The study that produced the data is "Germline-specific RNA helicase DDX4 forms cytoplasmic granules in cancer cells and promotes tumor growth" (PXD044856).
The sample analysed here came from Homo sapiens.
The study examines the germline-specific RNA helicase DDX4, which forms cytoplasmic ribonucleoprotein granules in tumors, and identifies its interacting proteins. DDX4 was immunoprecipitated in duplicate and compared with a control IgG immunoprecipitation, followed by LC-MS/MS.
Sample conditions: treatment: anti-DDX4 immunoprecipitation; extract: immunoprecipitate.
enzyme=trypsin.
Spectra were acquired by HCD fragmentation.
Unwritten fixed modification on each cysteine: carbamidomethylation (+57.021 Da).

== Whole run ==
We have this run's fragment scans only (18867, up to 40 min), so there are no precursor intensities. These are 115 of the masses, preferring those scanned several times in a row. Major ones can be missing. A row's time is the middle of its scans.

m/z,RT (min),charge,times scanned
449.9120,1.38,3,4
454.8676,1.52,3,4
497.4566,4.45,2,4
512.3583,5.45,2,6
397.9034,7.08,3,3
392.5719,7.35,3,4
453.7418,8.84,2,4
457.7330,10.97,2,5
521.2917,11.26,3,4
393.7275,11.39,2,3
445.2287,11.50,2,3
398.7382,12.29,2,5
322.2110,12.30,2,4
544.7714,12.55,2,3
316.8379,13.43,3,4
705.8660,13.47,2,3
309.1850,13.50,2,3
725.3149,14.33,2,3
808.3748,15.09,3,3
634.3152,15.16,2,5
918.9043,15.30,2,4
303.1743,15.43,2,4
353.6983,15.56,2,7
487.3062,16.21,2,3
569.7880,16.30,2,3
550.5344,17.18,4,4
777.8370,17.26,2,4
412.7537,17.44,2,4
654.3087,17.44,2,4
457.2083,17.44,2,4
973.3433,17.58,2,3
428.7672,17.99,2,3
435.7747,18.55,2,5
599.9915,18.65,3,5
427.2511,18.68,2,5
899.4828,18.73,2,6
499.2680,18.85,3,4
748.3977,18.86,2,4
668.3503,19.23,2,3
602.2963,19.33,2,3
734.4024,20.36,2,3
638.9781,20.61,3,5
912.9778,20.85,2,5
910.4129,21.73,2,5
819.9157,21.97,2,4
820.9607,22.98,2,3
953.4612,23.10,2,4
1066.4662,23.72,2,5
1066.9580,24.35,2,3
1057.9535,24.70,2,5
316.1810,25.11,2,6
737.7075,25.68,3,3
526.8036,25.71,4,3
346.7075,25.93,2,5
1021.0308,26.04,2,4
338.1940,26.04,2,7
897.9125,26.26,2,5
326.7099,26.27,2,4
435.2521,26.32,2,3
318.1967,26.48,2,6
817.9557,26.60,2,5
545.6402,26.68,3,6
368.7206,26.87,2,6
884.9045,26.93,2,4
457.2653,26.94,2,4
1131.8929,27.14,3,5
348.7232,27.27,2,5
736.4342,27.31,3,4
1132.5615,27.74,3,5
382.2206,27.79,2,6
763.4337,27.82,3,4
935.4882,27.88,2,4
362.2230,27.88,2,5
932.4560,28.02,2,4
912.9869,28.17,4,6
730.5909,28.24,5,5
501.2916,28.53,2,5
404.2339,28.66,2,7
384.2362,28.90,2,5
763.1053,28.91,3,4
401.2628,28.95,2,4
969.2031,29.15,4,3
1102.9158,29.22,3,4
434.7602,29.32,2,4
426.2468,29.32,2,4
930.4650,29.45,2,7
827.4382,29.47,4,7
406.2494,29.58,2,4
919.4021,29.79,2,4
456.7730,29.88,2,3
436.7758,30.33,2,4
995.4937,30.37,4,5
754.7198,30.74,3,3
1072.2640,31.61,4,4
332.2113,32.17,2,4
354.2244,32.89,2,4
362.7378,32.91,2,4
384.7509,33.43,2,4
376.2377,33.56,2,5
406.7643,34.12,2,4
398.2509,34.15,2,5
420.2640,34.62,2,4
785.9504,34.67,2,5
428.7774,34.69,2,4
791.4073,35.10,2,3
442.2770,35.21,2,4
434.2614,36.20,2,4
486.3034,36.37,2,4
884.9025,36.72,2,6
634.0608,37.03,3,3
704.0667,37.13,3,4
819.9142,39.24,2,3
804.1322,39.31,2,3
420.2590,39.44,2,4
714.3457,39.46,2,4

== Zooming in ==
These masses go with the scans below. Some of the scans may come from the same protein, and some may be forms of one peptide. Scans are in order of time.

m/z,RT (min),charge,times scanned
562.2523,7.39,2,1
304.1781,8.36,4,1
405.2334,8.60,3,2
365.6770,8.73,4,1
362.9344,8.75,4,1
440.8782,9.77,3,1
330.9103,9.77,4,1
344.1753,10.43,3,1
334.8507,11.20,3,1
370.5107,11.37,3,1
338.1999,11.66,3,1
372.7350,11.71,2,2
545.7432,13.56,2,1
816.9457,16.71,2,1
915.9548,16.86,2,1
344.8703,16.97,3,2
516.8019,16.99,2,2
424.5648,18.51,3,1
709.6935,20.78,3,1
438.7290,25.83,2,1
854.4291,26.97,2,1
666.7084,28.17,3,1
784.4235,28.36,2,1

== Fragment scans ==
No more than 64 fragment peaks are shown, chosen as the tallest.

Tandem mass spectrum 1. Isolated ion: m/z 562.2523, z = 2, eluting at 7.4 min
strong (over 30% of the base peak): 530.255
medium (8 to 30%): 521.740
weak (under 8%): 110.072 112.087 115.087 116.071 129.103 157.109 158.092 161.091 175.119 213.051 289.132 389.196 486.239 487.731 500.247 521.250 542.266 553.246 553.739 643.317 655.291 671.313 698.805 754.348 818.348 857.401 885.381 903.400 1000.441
Best match: RQQEEM[Oxidation]MR
Confidence: very likely
Explained peaks:
530.255  prec-CH4SO 2+
175.119  y1
553.739  prec-NH3 2+
671.313  b5
157.109  y1-H2O
158.092  y1-NH3
553.246  prec-H2O 2+
542.266  b4
903.400  y7-CH4SO
643.317  a5
112.087  immonium R-NH3
754.348  b6-CH4SO
389.196  y3-CH4SO
289.132  y2-NH3
818.348  b6

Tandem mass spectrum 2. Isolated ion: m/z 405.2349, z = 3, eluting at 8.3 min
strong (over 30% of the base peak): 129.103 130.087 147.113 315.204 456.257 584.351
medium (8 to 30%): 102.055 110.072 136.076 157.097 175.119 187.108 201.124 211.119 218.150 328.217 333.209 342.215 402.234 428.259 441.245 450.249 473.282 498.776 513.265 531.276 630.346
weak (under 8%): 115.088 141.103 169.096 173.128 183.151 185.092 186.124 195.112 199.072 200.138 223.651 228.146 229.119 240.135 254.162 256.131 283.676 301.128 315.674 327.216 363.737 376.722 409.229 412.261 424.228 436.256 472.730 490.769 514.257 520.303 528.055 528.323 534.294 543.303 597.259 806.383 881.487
Best match: ARVEKVESPAK
Confidence: near certain
Explained peaks:
129.103  y1-H2O
584.351  b5
130.087  y1-NH3
147.113  y1
315.204  y3
456.257  b4
531.276  y5
333.209  b6-H2O 2+
402.234  y4
342.215  b6 2+
630.346  y6
102.055  immonium E
201.124  y2-NH3
513.265  y5-H2O
450.249  b8 2+
428.259  a4
498.776  b9 2+
218.150  y2
157.097  internal-SP-CO
211.119  b2-NH3
441.245  b8-H2O 2+
534.294  b10 2+
228.146  b2
229.119  internal-VE
185.092  internal-SP
327.216  b3
169.096  internal-PA
315.674  y6 2+
881.487  b8-H2O
141.103  internal-PA-CO
514.257  y5-NH3
283.676  b5-H2O 2+
200.138  y2-H2O
256.131  internal-SPA

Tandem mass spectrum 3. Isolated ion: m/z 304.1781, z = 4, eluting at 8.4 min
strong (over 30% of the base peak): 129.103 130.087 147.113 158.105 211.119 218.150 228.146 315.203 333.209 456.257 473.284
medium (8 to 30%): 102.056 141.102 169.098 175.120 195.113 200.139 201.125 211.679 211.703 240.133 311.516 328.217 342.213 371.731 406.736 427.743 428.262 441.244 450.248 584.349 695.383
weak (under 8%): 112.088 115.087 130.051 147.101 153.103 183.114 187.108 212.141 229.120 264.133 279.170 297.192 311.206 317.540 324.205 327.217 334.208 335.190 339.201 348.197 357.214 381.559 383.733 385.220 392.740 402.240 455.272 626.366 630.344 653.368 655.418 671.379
Same neutral mass as scan 2, at another charge and at about the same time. Recurring here: that scan's b5, b6 2+, b8 2+, y1, y2, y3, y4 and y6.
Best match: ARVEKVESPAK
Confidence: near certain
Explained peaks:
129.103  y1-H2O
218.150  y2
147.113  y1
315.203  y3
158.105  y3 2+
333.209  b6-H2O 2+
456.257  b4
211.119  b2-NH3
130.087  y1-NH3
228.146  b2
141.102  internal-PA-CO
102.056  immonium E
169.098  internal-PA
584.349  b5
406.736  b7 2+
342.213  b6 2+
201.125  y2-NH3
200.139  y2-H2O
441.244  b8-H2O 2+
428.262  a4
450.248  b8 2+
357.214  internal-VEK
402.240  y4
327.217  b3
630.344  y6
339.201  internal-VEK-H2O
112.088  immonium R-NH3
229.120  internal-VE
385.220  internal-RVE
381.559  y10 3+
297.192  y3-H2O

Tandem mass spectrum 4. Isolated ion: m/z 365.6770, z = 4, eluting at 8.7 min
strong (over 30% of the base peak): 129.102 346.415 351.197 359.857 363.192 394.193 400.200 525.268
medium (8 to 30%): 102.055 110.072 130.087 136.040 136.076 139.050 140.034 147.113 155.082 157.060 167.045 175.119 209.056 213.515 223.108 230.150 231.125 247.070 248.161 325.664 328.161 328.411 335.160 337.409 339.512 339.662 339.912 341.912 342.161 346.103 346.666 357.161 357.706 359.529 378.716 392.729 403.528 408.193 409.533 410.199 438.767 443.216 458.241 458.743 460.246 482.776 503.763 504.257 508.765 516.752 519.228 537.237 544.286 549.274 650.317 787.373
Best match: NEEATKHLECTK
Confidence: near certain
Explained peaks:
129.102  y1-H2O
363.192  y9 3+
394.193  y6 2+
102.055  immonium E
537.237  y4
408.193  y3
147.113  y1
110.072  immonium H
787.373  y6
650.317  y5
508.765  y8 2+
339.512  y8 3+
130.087  y1-NH3
325.664  y5 2+
328.161  b6-H2O 2+
248.161  y2
519.228  y4-H2O
544.286  y9 2+
230.150  y2-H2O
458.241  y7 2+

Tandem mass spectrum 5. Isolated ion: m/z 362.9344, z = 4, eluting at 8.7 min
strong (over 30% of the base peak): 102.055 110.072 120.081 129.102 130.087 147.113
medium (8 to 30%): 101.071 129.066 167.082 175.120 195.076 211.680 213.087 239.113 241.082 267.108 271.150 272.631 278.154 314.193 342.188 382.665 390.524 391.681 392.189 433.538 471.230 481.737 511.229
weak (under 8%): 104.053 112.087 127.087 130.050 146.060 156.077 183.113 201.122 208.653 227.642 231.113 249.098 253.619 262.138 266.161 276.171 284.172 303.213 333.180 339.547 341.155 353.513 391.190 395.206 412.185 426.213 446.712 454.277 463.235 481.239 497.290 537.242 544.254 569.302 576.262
Best match: KEHQEEVDGLHK
Confidence: near certain
Explained peaks:
129.102  y1-H2O
110.072  immonium H
102.055  immonium E
147.113  y1
130.087  y1-NH3
101.071  immonium Q
382.665  b6-NH3 2+
262.138  b4 2+
284.172  y2
454.277  y4
227.642  y4 2+
395.206  b3
569.302  y5
266.161  y2-H2O
253.619  b4-NH3 2+

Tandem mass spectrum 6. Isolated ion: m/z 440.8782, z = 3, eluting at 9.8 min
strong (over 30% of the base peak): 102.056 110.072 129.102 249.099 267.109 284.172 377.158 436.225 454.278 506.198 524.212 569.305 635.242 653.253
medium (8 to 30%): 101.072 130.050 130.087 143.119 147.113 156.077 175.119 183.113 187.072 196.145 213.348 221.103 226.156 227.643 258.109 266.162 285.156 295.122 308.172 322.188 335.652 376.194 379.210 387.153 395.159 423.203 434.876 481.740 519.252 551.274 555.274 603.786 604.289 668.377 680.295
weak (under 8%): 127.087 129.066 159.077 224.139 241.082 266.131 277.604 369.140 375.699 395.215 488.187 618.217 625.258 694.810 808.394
Against scan 5, this peptide measures about 128.10 Da lighter. The peaks in common include that scan's y1, y2, y4, y4 2+ and y5. Moved by the same mass: scan 5's b3 to 267.109 (b2 here).
Best match: EHQEEVDGLHK
Confidence: near certain
Explained peaks:
569.305  y5
110.072  immonium H
129.102  y1-H2O
454.278  y4
102.056  a1
653.253  b5
635.242  b5-H2O
284.172  y2
524.212  b4
506.198  b4-H2O
249.099  b2-H2O
267.109  b2
377.158  b3-H2O
227.643  y4 2+
266.162  y2-H2O
668.377  y6
147.113  y1
308.172  internal-GLH
285.156  y5 2+
130.087  y1-NH3
434.876  prec-H2O 3+
387.153  internal-QEE
258.109  internal-QE
101.072  immonium Q
519.252  y9-NH3 2+
625.258  a5
369.140  internal-QEE-H2O

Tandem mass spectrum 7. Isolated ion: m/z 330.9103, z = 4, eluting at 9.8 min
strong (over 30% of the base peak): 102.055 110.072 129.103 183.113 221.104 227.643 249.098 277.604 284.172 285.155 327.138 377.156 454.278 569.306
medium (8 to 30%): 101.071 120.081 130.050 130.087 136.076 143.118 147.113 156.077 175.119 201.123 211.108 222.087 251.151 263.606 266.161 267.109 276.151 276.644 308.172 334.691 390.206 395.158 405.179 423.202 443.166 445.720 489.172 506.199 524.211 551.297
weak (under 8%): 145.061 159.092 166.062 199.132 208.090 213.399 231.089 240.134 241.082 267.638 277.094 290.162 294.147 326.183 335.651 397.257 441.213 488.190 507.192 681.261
The same neutral mass as scan 6, at another charge and at about the same time. The peaks in common include scan 6's b2, b4, y1, y2, y4, y4 2+, y5 and y5 2+.
Best match: EHQEEVDGLHK
Confidence: near certain
Explained peaks:
110.072  immonium H
249.098  b2-H2O
227.643  y4 2+
454.278  y4
102.055  a1
569.306  y5
285.155  y5 2+
284.172  y2
129.103  y1-H2O
377.156  b3-H2O
266.161  y2-H2O
147.113  y1
130.087  y1-NH3
267.109  b2
276.151  y5-H2O 2+
390.206  y7-H2O 2+
423.202  internal-DGLH
308.172  internal-GLH
506.199  b4-H2O
551.297  y5-H2O
276.644  y5-NH3 2+
101.071  immonium Q
251.151  internal-LH
334.691  y6 2+
524.211  b4
397.257  y3
199.132  y3 2+

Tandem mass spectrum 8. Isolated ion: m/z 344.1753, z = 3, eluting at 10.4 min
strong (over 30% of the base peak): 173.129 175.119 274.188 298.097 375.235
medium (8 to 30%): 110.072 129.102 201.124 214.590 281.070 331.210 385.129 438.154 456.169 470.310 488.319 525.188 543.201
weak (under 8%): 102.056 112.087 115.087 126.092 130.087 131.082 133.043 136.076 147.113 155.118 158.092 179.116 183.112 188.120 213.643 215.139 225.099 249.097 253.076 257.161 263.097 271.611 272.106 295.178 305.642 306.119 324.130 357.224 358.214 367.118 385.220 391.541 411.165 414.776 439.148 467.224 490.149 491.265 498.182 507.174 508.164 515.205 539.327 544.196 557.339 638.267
Best match: CHSASLTVR
Confidence: near certain
Explained peaks:
375.235  y3
175.119  y1
298.097  b2
173.129  internal-SL-CO
274.188  y2
525.188  b5-H2O
543.201  b5
385.129  b3
488.319  y4
110.072  immonium H
438.154  b4-H2O
470.310  y4-H2O
456.169  b4
201.124  internal-SL
367.118  b3-H2O
158.092  y1-NH3
557.339  y5-H2O
257.161  y2-NH3
188.120  y3 2+
133.043  a1
112.087  immonium R-NH3
515.205  a5
357.224  y3-H2O
272.106  b5 2+
225.099  internal-HS
215.139  internal-LT
183.112  internal-SL-H2O
638.267  b6-H2O
263.097  b5-H2O 2+
179.116  y3-H2O 2+

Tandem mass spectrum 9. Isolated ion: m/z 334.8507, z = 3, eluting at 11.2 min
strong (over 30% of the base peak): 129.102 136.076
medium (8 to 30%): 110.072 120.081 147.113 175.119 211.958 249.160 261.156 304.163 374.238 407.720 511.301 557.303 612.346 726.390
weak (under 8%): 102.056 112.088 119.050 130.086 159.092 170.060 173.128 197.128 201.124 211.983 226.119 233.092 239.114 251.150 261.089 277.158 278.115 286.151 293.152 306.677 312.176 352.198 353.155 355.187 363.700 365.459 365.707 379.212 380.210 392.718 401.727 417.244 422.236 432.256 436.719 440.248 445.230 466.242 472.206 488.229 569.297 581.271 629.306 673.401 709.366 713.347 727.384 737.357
Best match: LYNTHLNK
Confidence: near certain
Explained peaks:
136.076  immonium Y
129.102  y1-H2O
110.072  immonium H
612.346  y5
726.390  y6
147.113  y1
261.156  y2
511.301  y4
249.160  a2
374.238  y3
239.114  internal-TH
130.086  y1-NH3
352.198  internal-THL
353.155  internal-NTH
445.230  y7 2+
466.242  internal-NTHL
363.700  y6 2+
436.719  y7-NH3 2+
355.187  y6-NH3 2+
306.677  y5 2+
251.150  internal-HL
709.366  y6-NH3
278.115  internal-YN
277.158  b2
629.306  b5

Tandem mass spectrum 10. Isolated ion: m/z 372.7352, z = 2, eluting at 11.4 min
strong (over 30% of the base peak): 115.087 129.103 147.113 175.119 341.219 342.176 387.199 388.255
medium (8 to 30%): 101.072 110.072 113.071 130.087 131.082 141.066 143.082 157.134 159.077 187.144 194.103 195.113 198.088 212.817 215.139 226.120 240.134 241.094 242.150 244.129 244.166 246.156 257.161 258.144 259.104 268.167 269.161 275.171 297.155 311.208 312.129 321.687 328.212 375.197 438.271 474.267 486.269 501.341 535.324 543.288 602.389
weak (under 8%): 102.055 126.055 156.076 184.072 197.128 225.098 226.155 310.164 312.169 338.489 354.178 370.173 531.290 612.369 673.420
Best match: AATIIQK
Confidence: near certain
Explained peaks:
129.103  y1-H2O
115.087  a2
147.113  y1
388.255  y3
602.389  y5
143.082  b2
258.144  y2-NH3
130.087  y1-NH3
275.171  y2
501.341  y4
257.161  y2-H2O
226.120  b3-H2O
328.212  y6-H2O 2+
101.072  immonium Q
244.129  b3
673.420  y6

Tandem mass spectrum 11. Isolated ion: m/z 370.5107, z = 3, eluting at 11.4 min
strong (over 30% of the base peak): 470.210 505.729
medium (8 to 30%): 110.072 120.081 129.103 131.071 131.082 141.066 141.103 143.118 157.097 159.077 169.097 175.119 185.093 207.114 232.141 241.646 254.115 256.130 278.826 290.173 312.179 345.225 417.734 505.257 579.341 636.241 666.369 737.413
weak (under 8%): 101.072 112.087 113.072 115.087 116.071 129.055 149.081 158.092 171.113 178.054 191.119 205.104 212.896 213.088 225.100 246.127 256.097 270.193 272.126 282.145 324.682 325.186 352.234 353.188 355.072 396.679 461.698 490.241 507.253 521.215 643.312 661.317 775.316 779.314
Best match: VAFRDCEGR
Confidence: near certain
Explained peaks:
505.729  y8 2+
470.210  y7 2+
120.081  immonium F
175.119  y1
232.141  y2
143.118  a2
636.241  y5
112.087  immonium R-NH3
490.241  internal-AFRD
521.215  y4
171.113  b2
158.092  y1-NH3
775.316  y6-NH3
396.679  y6 2+
461.698  y7-NH3 2+

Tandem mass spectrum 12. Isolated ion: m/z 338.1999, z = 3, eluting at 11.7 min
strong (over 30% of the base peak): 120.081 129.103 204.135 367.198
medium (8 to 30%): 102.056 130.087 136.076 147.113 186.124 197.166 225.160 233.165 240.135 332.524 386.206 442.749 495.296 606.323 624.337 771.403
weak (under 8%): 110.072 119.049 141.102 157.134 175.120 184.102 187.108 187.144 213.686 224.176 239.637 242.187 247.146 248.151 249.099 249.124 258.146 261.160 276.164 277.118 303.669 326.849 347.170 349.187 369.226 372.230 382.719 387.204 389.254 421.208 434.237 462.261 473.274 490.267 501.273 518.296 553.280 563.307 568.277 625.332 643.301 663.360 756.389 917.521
Best match: KLFEKYGK
Confidence: near certain
Explained peaks:
129.103  y1-H2O
120.081  immonium F
367.198  y3
204.135  y2
136.076  immonium Y
332.524  prec-NH3 3+
233.165  internal-LF-CO
624.337  y5
771.403  y6
147.113  y1
386.206  y6 2+
225.160  b2-NH3
442.749  y7 2+
130.087  y1-NH3
240.135  internal-EK-H2O
495.296  y4
186.124  b3-H2O 2+
606.323  y5-H2O
102.056  immonium E
372.230  b3-NH3
261.160  internal-LF
249.124  internal-FE-CO
501.273  b4-NH3
277.118  internal-FE
568.277  internal-FEKY
434.237  y7-NH3 2+
184.102  y3 2+
258.146  internal-EK
239.637  y4-NH3 2+
421.208  internal-EKY
248.151  y4 2+
187.108  y2-NH3
349.187  y3-H2O
224.176  b2-H2O
389.254  b3
518.296  b4
242.187  b2
303.669  y5-H2O 2+

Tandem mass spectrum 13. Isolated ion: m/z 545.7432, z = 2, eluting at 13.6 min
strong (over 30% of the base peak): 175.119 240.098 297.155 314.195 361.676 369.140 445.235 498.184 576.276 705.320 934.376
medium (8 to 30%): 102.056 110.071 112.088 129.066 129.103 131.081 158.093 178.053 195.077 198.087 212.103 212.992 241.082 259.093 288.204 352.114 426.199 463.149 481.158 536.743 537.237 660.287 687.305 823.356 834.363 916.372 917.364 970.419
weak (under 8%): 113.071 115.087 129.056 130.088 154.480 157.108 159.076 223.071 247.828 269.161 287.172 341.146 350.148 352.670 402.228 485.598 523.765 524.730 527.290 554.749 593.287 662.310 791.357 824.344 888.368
Best match: [Gln->pyro-Glu]-QQEEMMRR
Confidence: very likely
Explained peaks:
175.119  y1
240.098  b2
297.155  y4 2+
445.235  y3-NH3
361.676  y5 2+
576.276  y4-NH3
705.320  y5-NH3
498.184  b4
369.140  b3
314.195  y2-NH3
112.088  immonium R-NH3
536.743  prec-H2O 2+
916.372  b7
834.363  y6-NH3
102.056  immonium E
241.082  internal-EE-H2O
259.093  internal-EE
212.103  a2
352.114  b3-NH3
426.199  y6 2+
481.158  b4-NH3
158.093  y1-NH3
341.146  a3
223.071  b2-NH3
888.368  a7
352.670  y5-H2O 2+
157.108  y1-H2O

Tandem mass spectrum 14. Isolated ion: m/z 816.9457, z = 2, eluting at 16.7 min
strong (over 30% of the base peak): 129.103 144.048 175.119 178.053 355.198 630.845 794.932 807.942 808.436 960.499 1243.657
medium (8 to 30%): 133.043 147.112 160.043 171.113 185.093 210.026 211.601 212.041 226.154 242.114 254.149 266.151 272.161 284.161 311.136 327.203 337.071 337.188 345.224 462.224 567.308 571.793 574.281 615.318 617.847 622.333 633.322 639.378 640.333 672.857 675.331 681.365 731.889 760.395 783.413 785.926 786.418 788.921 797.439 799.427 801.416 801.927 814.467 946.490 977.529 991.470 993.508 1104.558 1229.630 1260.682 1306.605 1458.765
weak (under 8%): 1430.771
Best match: LGTTPSVYGGAGGR[Methyl]GIR
Confidence: likely
Explained peaks:
808.436  prec-NH3 2+
630.845  y13 2+
807.942  prec-H2O 2+
175.119  y1
1243.657  y13-NH3
355.198  b4-H2O
960.499  y10-NH3
622.333  y13-NH3 2+
797.439  y9-NH3
1260.682  y13
185.093  internal-PS
345.224  y3
977.529  y10
272.161  b3
681.365  y14 2+
760.395  y16 2+
254.149  b3-H2O
814.467  y9
171.113  b2
731.889  y15 2+
801.416  b8-H2O
284.161  internal-PSV
266.151  internal-PSV-H2O
1458.765  b16
672.857  y14-NH3 2+
1430.771  a16

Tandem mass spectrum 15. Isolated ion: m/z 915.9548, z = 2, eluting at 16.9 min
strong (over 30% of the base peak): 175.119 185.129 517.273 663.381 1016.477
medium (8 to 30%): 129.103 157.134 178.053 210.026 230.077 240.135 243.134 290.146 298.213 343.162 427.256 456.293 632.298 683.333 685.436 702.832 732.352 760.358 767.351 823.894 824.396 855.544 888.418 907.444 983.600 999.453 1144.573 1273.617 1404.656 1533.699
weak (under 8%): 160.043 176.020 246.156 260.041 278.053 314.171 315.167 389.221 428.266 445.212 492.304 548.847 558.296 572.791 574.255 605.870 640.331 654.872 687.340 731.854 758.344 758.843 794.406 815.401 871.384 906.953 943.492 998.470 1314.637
Best match: ALIEMEKQQQDQVDR
Confidence: near certain
Explained peaks:
175.119  y1
1016.477  y8
517.273  y4
185.129  b2
1144.573  y9
888.418  y7
427.256  b4
298.213  b3
1273.617  y10
157.134  a2
907.444  prec-NH3 2+
824.396  y13 2+ isotope
243.134  internal-IE
823.894  y13 2+
1404.656  y11
999.453  y8-NH3
760.358  y6
632.298  y5
702.832  y11 2+
767.351  y12 2+
290.146  y2
1533.699  y12
343.162  internal-DQV
572.791  y9 2+
943.492  b8
687.340  b6
558.296  b5
906.953  prec-H2O 2+
758.843  y12-NH3 2+
871.384  y7-NH3
758.344  y12-H2O 2+
998.470  y8-H2O
1314.637  b11

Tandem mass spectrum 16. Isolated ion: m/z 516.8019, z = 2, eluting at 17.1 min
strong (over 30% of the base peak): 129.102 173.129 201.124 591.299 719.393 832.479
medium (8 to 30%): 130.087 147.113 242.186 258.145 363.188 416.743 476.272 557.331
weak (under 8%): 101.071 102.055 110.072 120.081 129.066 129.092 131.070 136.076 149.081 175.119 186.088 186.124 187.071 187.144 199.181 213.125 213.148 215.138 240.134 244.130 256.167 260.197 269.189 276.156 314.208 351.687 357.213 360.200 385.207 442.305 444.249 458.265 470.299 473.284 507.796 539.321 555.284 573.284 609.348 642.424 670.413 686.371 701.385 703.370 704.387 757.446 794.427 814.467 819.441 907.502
Best match: SLLKDISQ[Deamidated]K
Confidence: near certain
Explained peaks:
173.129  a2
201.124  b2
129.102  y1-H2O
832.479  y7
719.393  y6
591.299  y5
147.113  y1
416.743  y7 2+
130.087  y1-NH3
476.272  y4
363.188  y3
557.331  b5
242.186  internal-LK
258.145  y2-H2O
473.284  y8 2+
573.284  y5-H2O
314.208  b3
360.200  y6 2+
670.413  b6
507.796  prec-H2O 2+
701.385  y6-H2O
357.213  internal-LKD
276.156  y2
814.467  y7-H2O
351.687  y6-NH3 2+
539.321  b5-H2O
757.446  b7
442.305  b4
244.130  internal-KD
470.299  internal-LLKD
458.265  y4-H2O
444.249  internal-KDIS
642.424  a6

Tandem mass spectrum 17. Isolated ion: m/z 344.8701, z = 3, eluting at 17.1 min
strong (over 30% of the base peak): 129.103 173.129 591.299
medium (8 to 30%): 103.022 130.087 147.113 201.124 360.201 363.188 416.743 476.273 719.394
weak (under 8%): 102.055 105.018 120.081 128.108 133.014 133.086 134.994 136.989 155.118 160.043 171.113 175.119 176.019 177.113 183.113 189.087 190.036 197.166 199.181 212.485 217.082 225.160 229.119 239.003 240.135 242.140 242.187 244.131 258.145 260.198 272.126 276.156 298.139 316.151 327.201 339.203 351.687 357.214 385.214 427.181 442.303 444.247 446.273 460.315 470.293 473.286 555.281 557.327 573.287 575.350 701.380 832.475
The same neutral mass as scan 16, at another charge and at about the same time. Shared peaks include scan 16's y3, y4, y5, y6, y6 2+, y7, y7 2+ and y8 2+.
Best match: SLLKDISQ[Deamidated]K
Confidence: near certain
Explained peaks:
173.129  a2
129.103  y1-H2O
591.299  y5
719.394  y6
363.188  y3
147.113  y1
201.124  b2
416.743  y7 2+
130.087  y1-NH3
360.201  y6 2+
476.273  y4
351.687  y6-NH3 2+
357.214  internal-LKD
327.201  b6-NH3 2+
258.145  y2-H2O
242.187  internal-LK
442.303  b4
276.156  y2
573.287  y5-H2O
557.327  b5
229.119  internal-DI
183.113  b2-H2O
217.082  internal-SQ[Deamidated]
189.087  internal-SQ[Deamidated]-CO
298.139  internal-DIS-H2O
244.131  internal-KD
316.151  internal-DIS
701.380  y6-H2O
444.247  internal-KDIS
473.286  y8 2+
832.475  y7

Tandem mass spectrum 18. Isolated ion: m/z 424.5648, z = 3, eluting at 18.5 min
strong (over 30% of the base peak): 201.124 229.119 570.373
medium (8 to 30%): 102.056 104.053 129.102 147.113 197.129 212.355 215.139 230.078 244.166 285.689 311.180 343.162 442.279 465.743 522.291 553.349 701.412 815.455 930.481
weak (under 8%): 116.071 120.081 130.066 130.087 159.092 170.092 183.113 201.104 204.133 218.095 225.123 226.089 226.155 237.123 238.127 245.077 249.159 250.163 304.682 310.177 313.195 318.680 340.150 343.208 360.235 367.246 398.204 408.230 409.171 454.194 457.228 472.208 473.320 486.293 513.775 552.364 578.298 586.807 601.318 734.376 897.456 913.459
Best match: VELDNMPLRGK
Confidence: near certain
Explained peaks:
570.373  y5
201.124  a2
229.119  b2
343.162  internal-LDN
104.053  immonium M
129.102  y1-H2O
147.113  y1
230.078  internal-DN
930.481  y8
815.455  y7
102.056  immonium E
701.412  y6
285.689  y5 2+
465.743  y8 2+
553.349  y5-NH3
522.291  y9 2+
473.320  y4
130.087  y1-NH3
360.235  y3
457.228  b4
408.230  y7 2+
586.807  y10 2+
204.133  y2
913.459  y8-NH3
578.298  y10-NH3 2+
367.246  internal-PLR
513.775  y9-NH3 2+
343.208  y3-NH3

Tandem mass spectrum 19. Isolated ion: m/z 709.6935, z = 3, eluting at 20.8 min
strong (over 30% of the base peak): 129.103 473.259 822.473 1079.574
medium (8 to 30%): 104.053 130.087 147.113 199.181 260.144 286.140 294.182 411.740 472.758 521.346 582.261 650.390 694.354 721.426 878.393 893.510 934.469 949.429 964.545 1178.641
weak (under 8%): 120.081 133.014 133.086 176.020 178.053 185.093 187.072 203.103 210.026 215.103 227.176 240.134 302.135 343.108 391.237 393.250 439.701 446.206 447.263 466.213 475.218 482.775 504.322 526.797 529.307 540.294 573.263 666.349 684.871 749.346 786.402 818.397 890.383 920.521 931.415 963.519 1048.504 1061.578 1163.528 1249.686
Best match: NGVGGM[Oxidation]AKEATMKGSSSASIVK picked at isotope +1
Confidence: long shot
Also possible: NGVGGMAKEATM[Oxidation]KGSSSASIVK picked at isotope +1 [long shot]
The doubt is over which residue is modified.
Explained peaks for the first candidate:
129.103  y1-H2O
147.113  y1
582.261  b12 2+
104.053  immonium M
130.087  y1-NH3
1163.528  b12
466.213  b10 2+
573.263  b12-H2O 2+
931.415  b10

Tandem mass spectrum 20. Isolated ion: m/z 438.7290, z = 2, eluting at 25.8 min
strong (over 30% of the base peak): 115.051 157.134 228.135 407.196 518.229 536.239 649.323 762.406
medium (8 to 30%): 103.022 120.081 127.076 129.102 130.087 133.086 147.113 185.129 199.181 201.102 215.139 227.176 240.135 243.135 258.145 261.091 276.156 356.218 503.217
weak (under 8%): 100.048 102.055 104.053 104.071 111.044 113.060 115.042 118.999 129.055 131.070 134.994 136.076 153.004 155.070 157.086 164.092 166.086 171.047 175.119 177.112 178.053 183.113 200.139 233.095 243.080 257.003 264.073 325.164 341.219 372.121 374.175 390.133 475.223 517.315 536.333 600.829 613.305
Best match: [Carbamyl]-ALIEMEK
Confidence: very likely
Explained peaks:
649.323  y5
536.239  y4
407.196  y3
115.051  b1
228.135  b2
518.229  y4-H2O
762.406  y6
147.113  y1
276.156  y2
243.135  internal-IE
258.145  y2-H2O
129.102  y1-H2O
199.181  internal-LI-CO
261.091  internal-EM
356.218  internal-LIE
215.139  internal-IE-CO
130.087  y1-NH3
227.176  internal-LI
503.217  internal-IEME
374.175  internal-IEM
233.095  internal-EM-CO
102.055  immonium E
200.139  a2
325.164  y5 2+
390.133  internal-EME
243.080  internal-EM-H2O
104.053  immonium M
341.219  b3
372.121  internal-EME-H2O

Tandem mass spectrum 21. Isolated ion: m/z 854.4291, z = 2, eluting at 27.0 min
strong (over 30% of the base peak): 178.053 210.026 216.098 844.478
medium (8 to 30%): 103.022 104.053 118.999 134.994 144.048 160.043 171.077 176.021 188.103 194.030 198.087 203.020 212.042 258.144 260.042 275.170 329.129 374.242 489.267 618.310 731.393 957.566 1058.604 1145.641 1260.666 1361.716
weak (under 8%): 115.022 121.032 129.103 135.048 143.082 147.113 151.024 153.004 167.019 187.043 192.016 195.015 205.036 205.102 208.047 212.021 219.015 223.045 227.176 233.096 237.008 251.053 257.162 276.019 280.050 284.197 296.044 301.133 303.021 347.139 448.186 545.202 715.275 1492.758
Best match: NTMTDSTILLEDVQK
Confidence: near certain
Explained peaks:
216.098  b2
844.478  y7
188.103  a2
731.393  y6
1361.716  y12
104.053  immonium M
489.267  y4
1260.666  y11
618.310  y5
957.566  y8
1145.641  y10
329.129  b3-H2O
198.087  b2-H2O
258.144  y2-NH3
1058.604  y9
374.242  y3
275.170  y2
347.139  b3
129.103  y1-H2O
147.113  y1
1492.758  y13
257.162  y2-H2O
448.186  b4
545.202  b5-H2O

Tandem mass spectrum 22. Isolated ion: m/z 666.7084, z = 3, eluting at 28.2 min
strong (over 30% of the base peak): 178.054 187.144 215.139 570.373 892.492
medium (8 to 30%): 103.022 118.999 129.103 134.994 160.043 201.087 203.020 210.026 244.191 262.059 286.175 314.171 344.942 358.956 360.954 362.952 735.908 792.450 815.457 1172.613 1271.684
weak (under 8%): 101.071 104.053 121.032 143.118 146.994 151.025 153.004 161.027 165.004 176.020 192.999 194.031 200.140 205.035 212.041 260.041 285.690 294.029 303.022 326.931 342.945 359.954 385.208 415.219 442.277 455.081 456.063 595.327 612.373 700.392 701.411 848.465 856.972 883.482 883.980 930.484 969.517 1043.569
Against scan 18, the neutral mass is about 726.43 Da heavier. The peaks in common include scan 18's y5, y5 2+, y6, y7 and y8.
Best match: TLAEIAKVELDNMPLRGK
Confidence: near certain
Explained peaks:
187.144  a2
215.139  b2
570.373  y5
892.492  y16 2+
735.908  y13 2+
129.103  y1-H2O
314.171  internal-LAE
1172.613  y10
815.457  y7
1271.684  y11
201.087  internal-AE
792.450  y14 2+
286.175  b3
200.140  internal-AK
856.972  y15 2+
883.980  y16-NH3 2+
930.484  y8
700.392  y12 2+
415.219  b4
701.411  y6
385.208  internal-AEIA
104.053  immonium M
1043.569  y9
285.690  y5 2+
848.465  y15-NH3 2+
883.482  y16-H2O 2+
595.327  y16 3+

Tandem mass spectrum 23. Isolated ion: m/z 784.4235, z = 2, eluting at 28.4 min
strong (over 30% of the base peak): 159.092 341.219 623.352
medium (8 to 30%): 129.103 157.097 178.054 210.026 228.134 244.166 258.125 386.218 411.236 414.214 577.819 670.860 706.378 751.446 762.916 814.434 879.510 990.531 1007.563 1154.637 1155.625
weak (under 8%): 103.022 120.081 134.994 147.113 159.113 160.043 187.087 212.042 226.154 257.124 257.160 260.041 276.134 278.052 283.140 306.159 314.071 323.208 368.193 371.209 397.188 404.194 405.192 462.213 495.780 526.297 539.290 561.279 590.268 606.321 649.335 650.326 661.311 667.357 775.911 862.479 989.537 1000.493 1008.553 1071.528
Best match: [Carbamyl]-LAWFQQKPGQPPK
Confidence: very likely
Explained peaks:
341.219  y3
159.092  immonium W
623.352  y6
414.214  b3
1154.637  y10
228.134  b2
751.446  y7
244.166  y2
129.103  a1
157.097  b1
706.378  y12 2+
1007.563  y9
258.125  internal-AW
577.819  y10 2+
670.860  y11 2+
879.510  y8
990.531  y9-NH3
386.218  a3
411.236  internal-QKPG
561.279  b4
775.911  prec-NH3 2+
276.134  internal-FQ
323.208  y3-H2O
404.194  internal-FQQ
283.140  internal-PGQ
862.479  y8-NH3
147.113  y1
405.192  internal-AWF
462.213  internal-WFQ
257.124  internal-QQ
226.154  y2-H2O
120.081  immonium F
606.321  y6-NH3
526.297  y5
257.160  internal-QK

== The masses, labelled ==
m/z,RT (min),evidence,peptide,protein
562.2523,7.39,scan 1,RQQEEM[Oxidation]MR,NONO
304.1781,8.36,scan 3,ARVEKVESPAK,SND1
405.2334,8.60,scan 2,ARVEKVESPAK,SND1
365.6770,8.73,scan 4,NEEATKHLECTK,FXR1
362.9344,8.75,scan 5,KEHQEEVDGLHK,KRT20 (or a close relative)
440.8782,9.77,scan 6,EHQEEVDGLHK,KRT20 (or a close relative)
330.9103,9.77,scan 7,EHQEEVDGLHK,KRT20 (or a close relative)
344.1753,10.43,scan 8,CHSASLTVR,NONO
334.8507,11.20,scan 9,LYNTHLNK,MYO5A
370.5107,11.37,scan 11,VAFRDCEGR,FSCN1
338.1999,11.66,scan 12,KLFEKYGK,NONO
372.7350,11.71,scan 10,AATIIQK,MYO5A
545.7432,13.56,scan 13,[Gln->pyro-Glu]-QQEEMMRR,NONO
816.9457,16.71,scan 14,LGTTPSVYGGAGGR[Methyl]GIR (uncertain),"KRT20 (or a close relative), if the peptide is right"
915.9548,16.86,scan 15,ALIEMEKQQQDQVDR,NONO
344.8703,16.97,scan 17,SLLKDISQ[Deamidated]K,LAMB1
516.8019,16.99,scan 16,SLLKDISQ[Deamidated]K,LAMB1
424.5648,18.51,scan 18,VELDNMPLRGK,NONO
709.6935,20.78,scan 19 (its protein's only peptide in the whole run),NGVGGM[Oxidation]AKEATMKGSSSASIVK picked at isotope +1 (only a guess),"DSG2, if the peptide is right (rests on one peptide)"
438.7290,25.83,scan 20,[Carbamyl]-ALIEMEK,NONO
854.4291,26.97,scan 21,NTMTDSTILLEDVQK,MYO5A
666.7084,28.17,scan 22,TLAEIAKVELDNMPLRGK,NONO
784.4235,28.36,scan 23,[Carbamyl]-LAWFQQKPGQPPK,-

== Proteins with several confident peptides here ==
- Scans 1, 8, 12, 13, 15, 18, 20 and 22: 8 peptides of Non-POU domain-containing octamer-binding protein (NONO, Q15233). These scans cover residues 92-99, 120-137, 145-153, 273-287 and 357-365 of its 471 residues.
- Scans 5, 6 and 7: 2 peptides of Keratin, type I cytoskeletal 20 (KRT20, P35900). These scans cover residues 206-217 of its 424 residues. Scan 14 may belong here too.
- Scans 9, 10 and 21: 3 peptides of Unconventional myosin-Va (MYO5A, Q9Y4I1). These scans cover residues 527-534, 817-823 and 1287-1301 of its 1855 residues.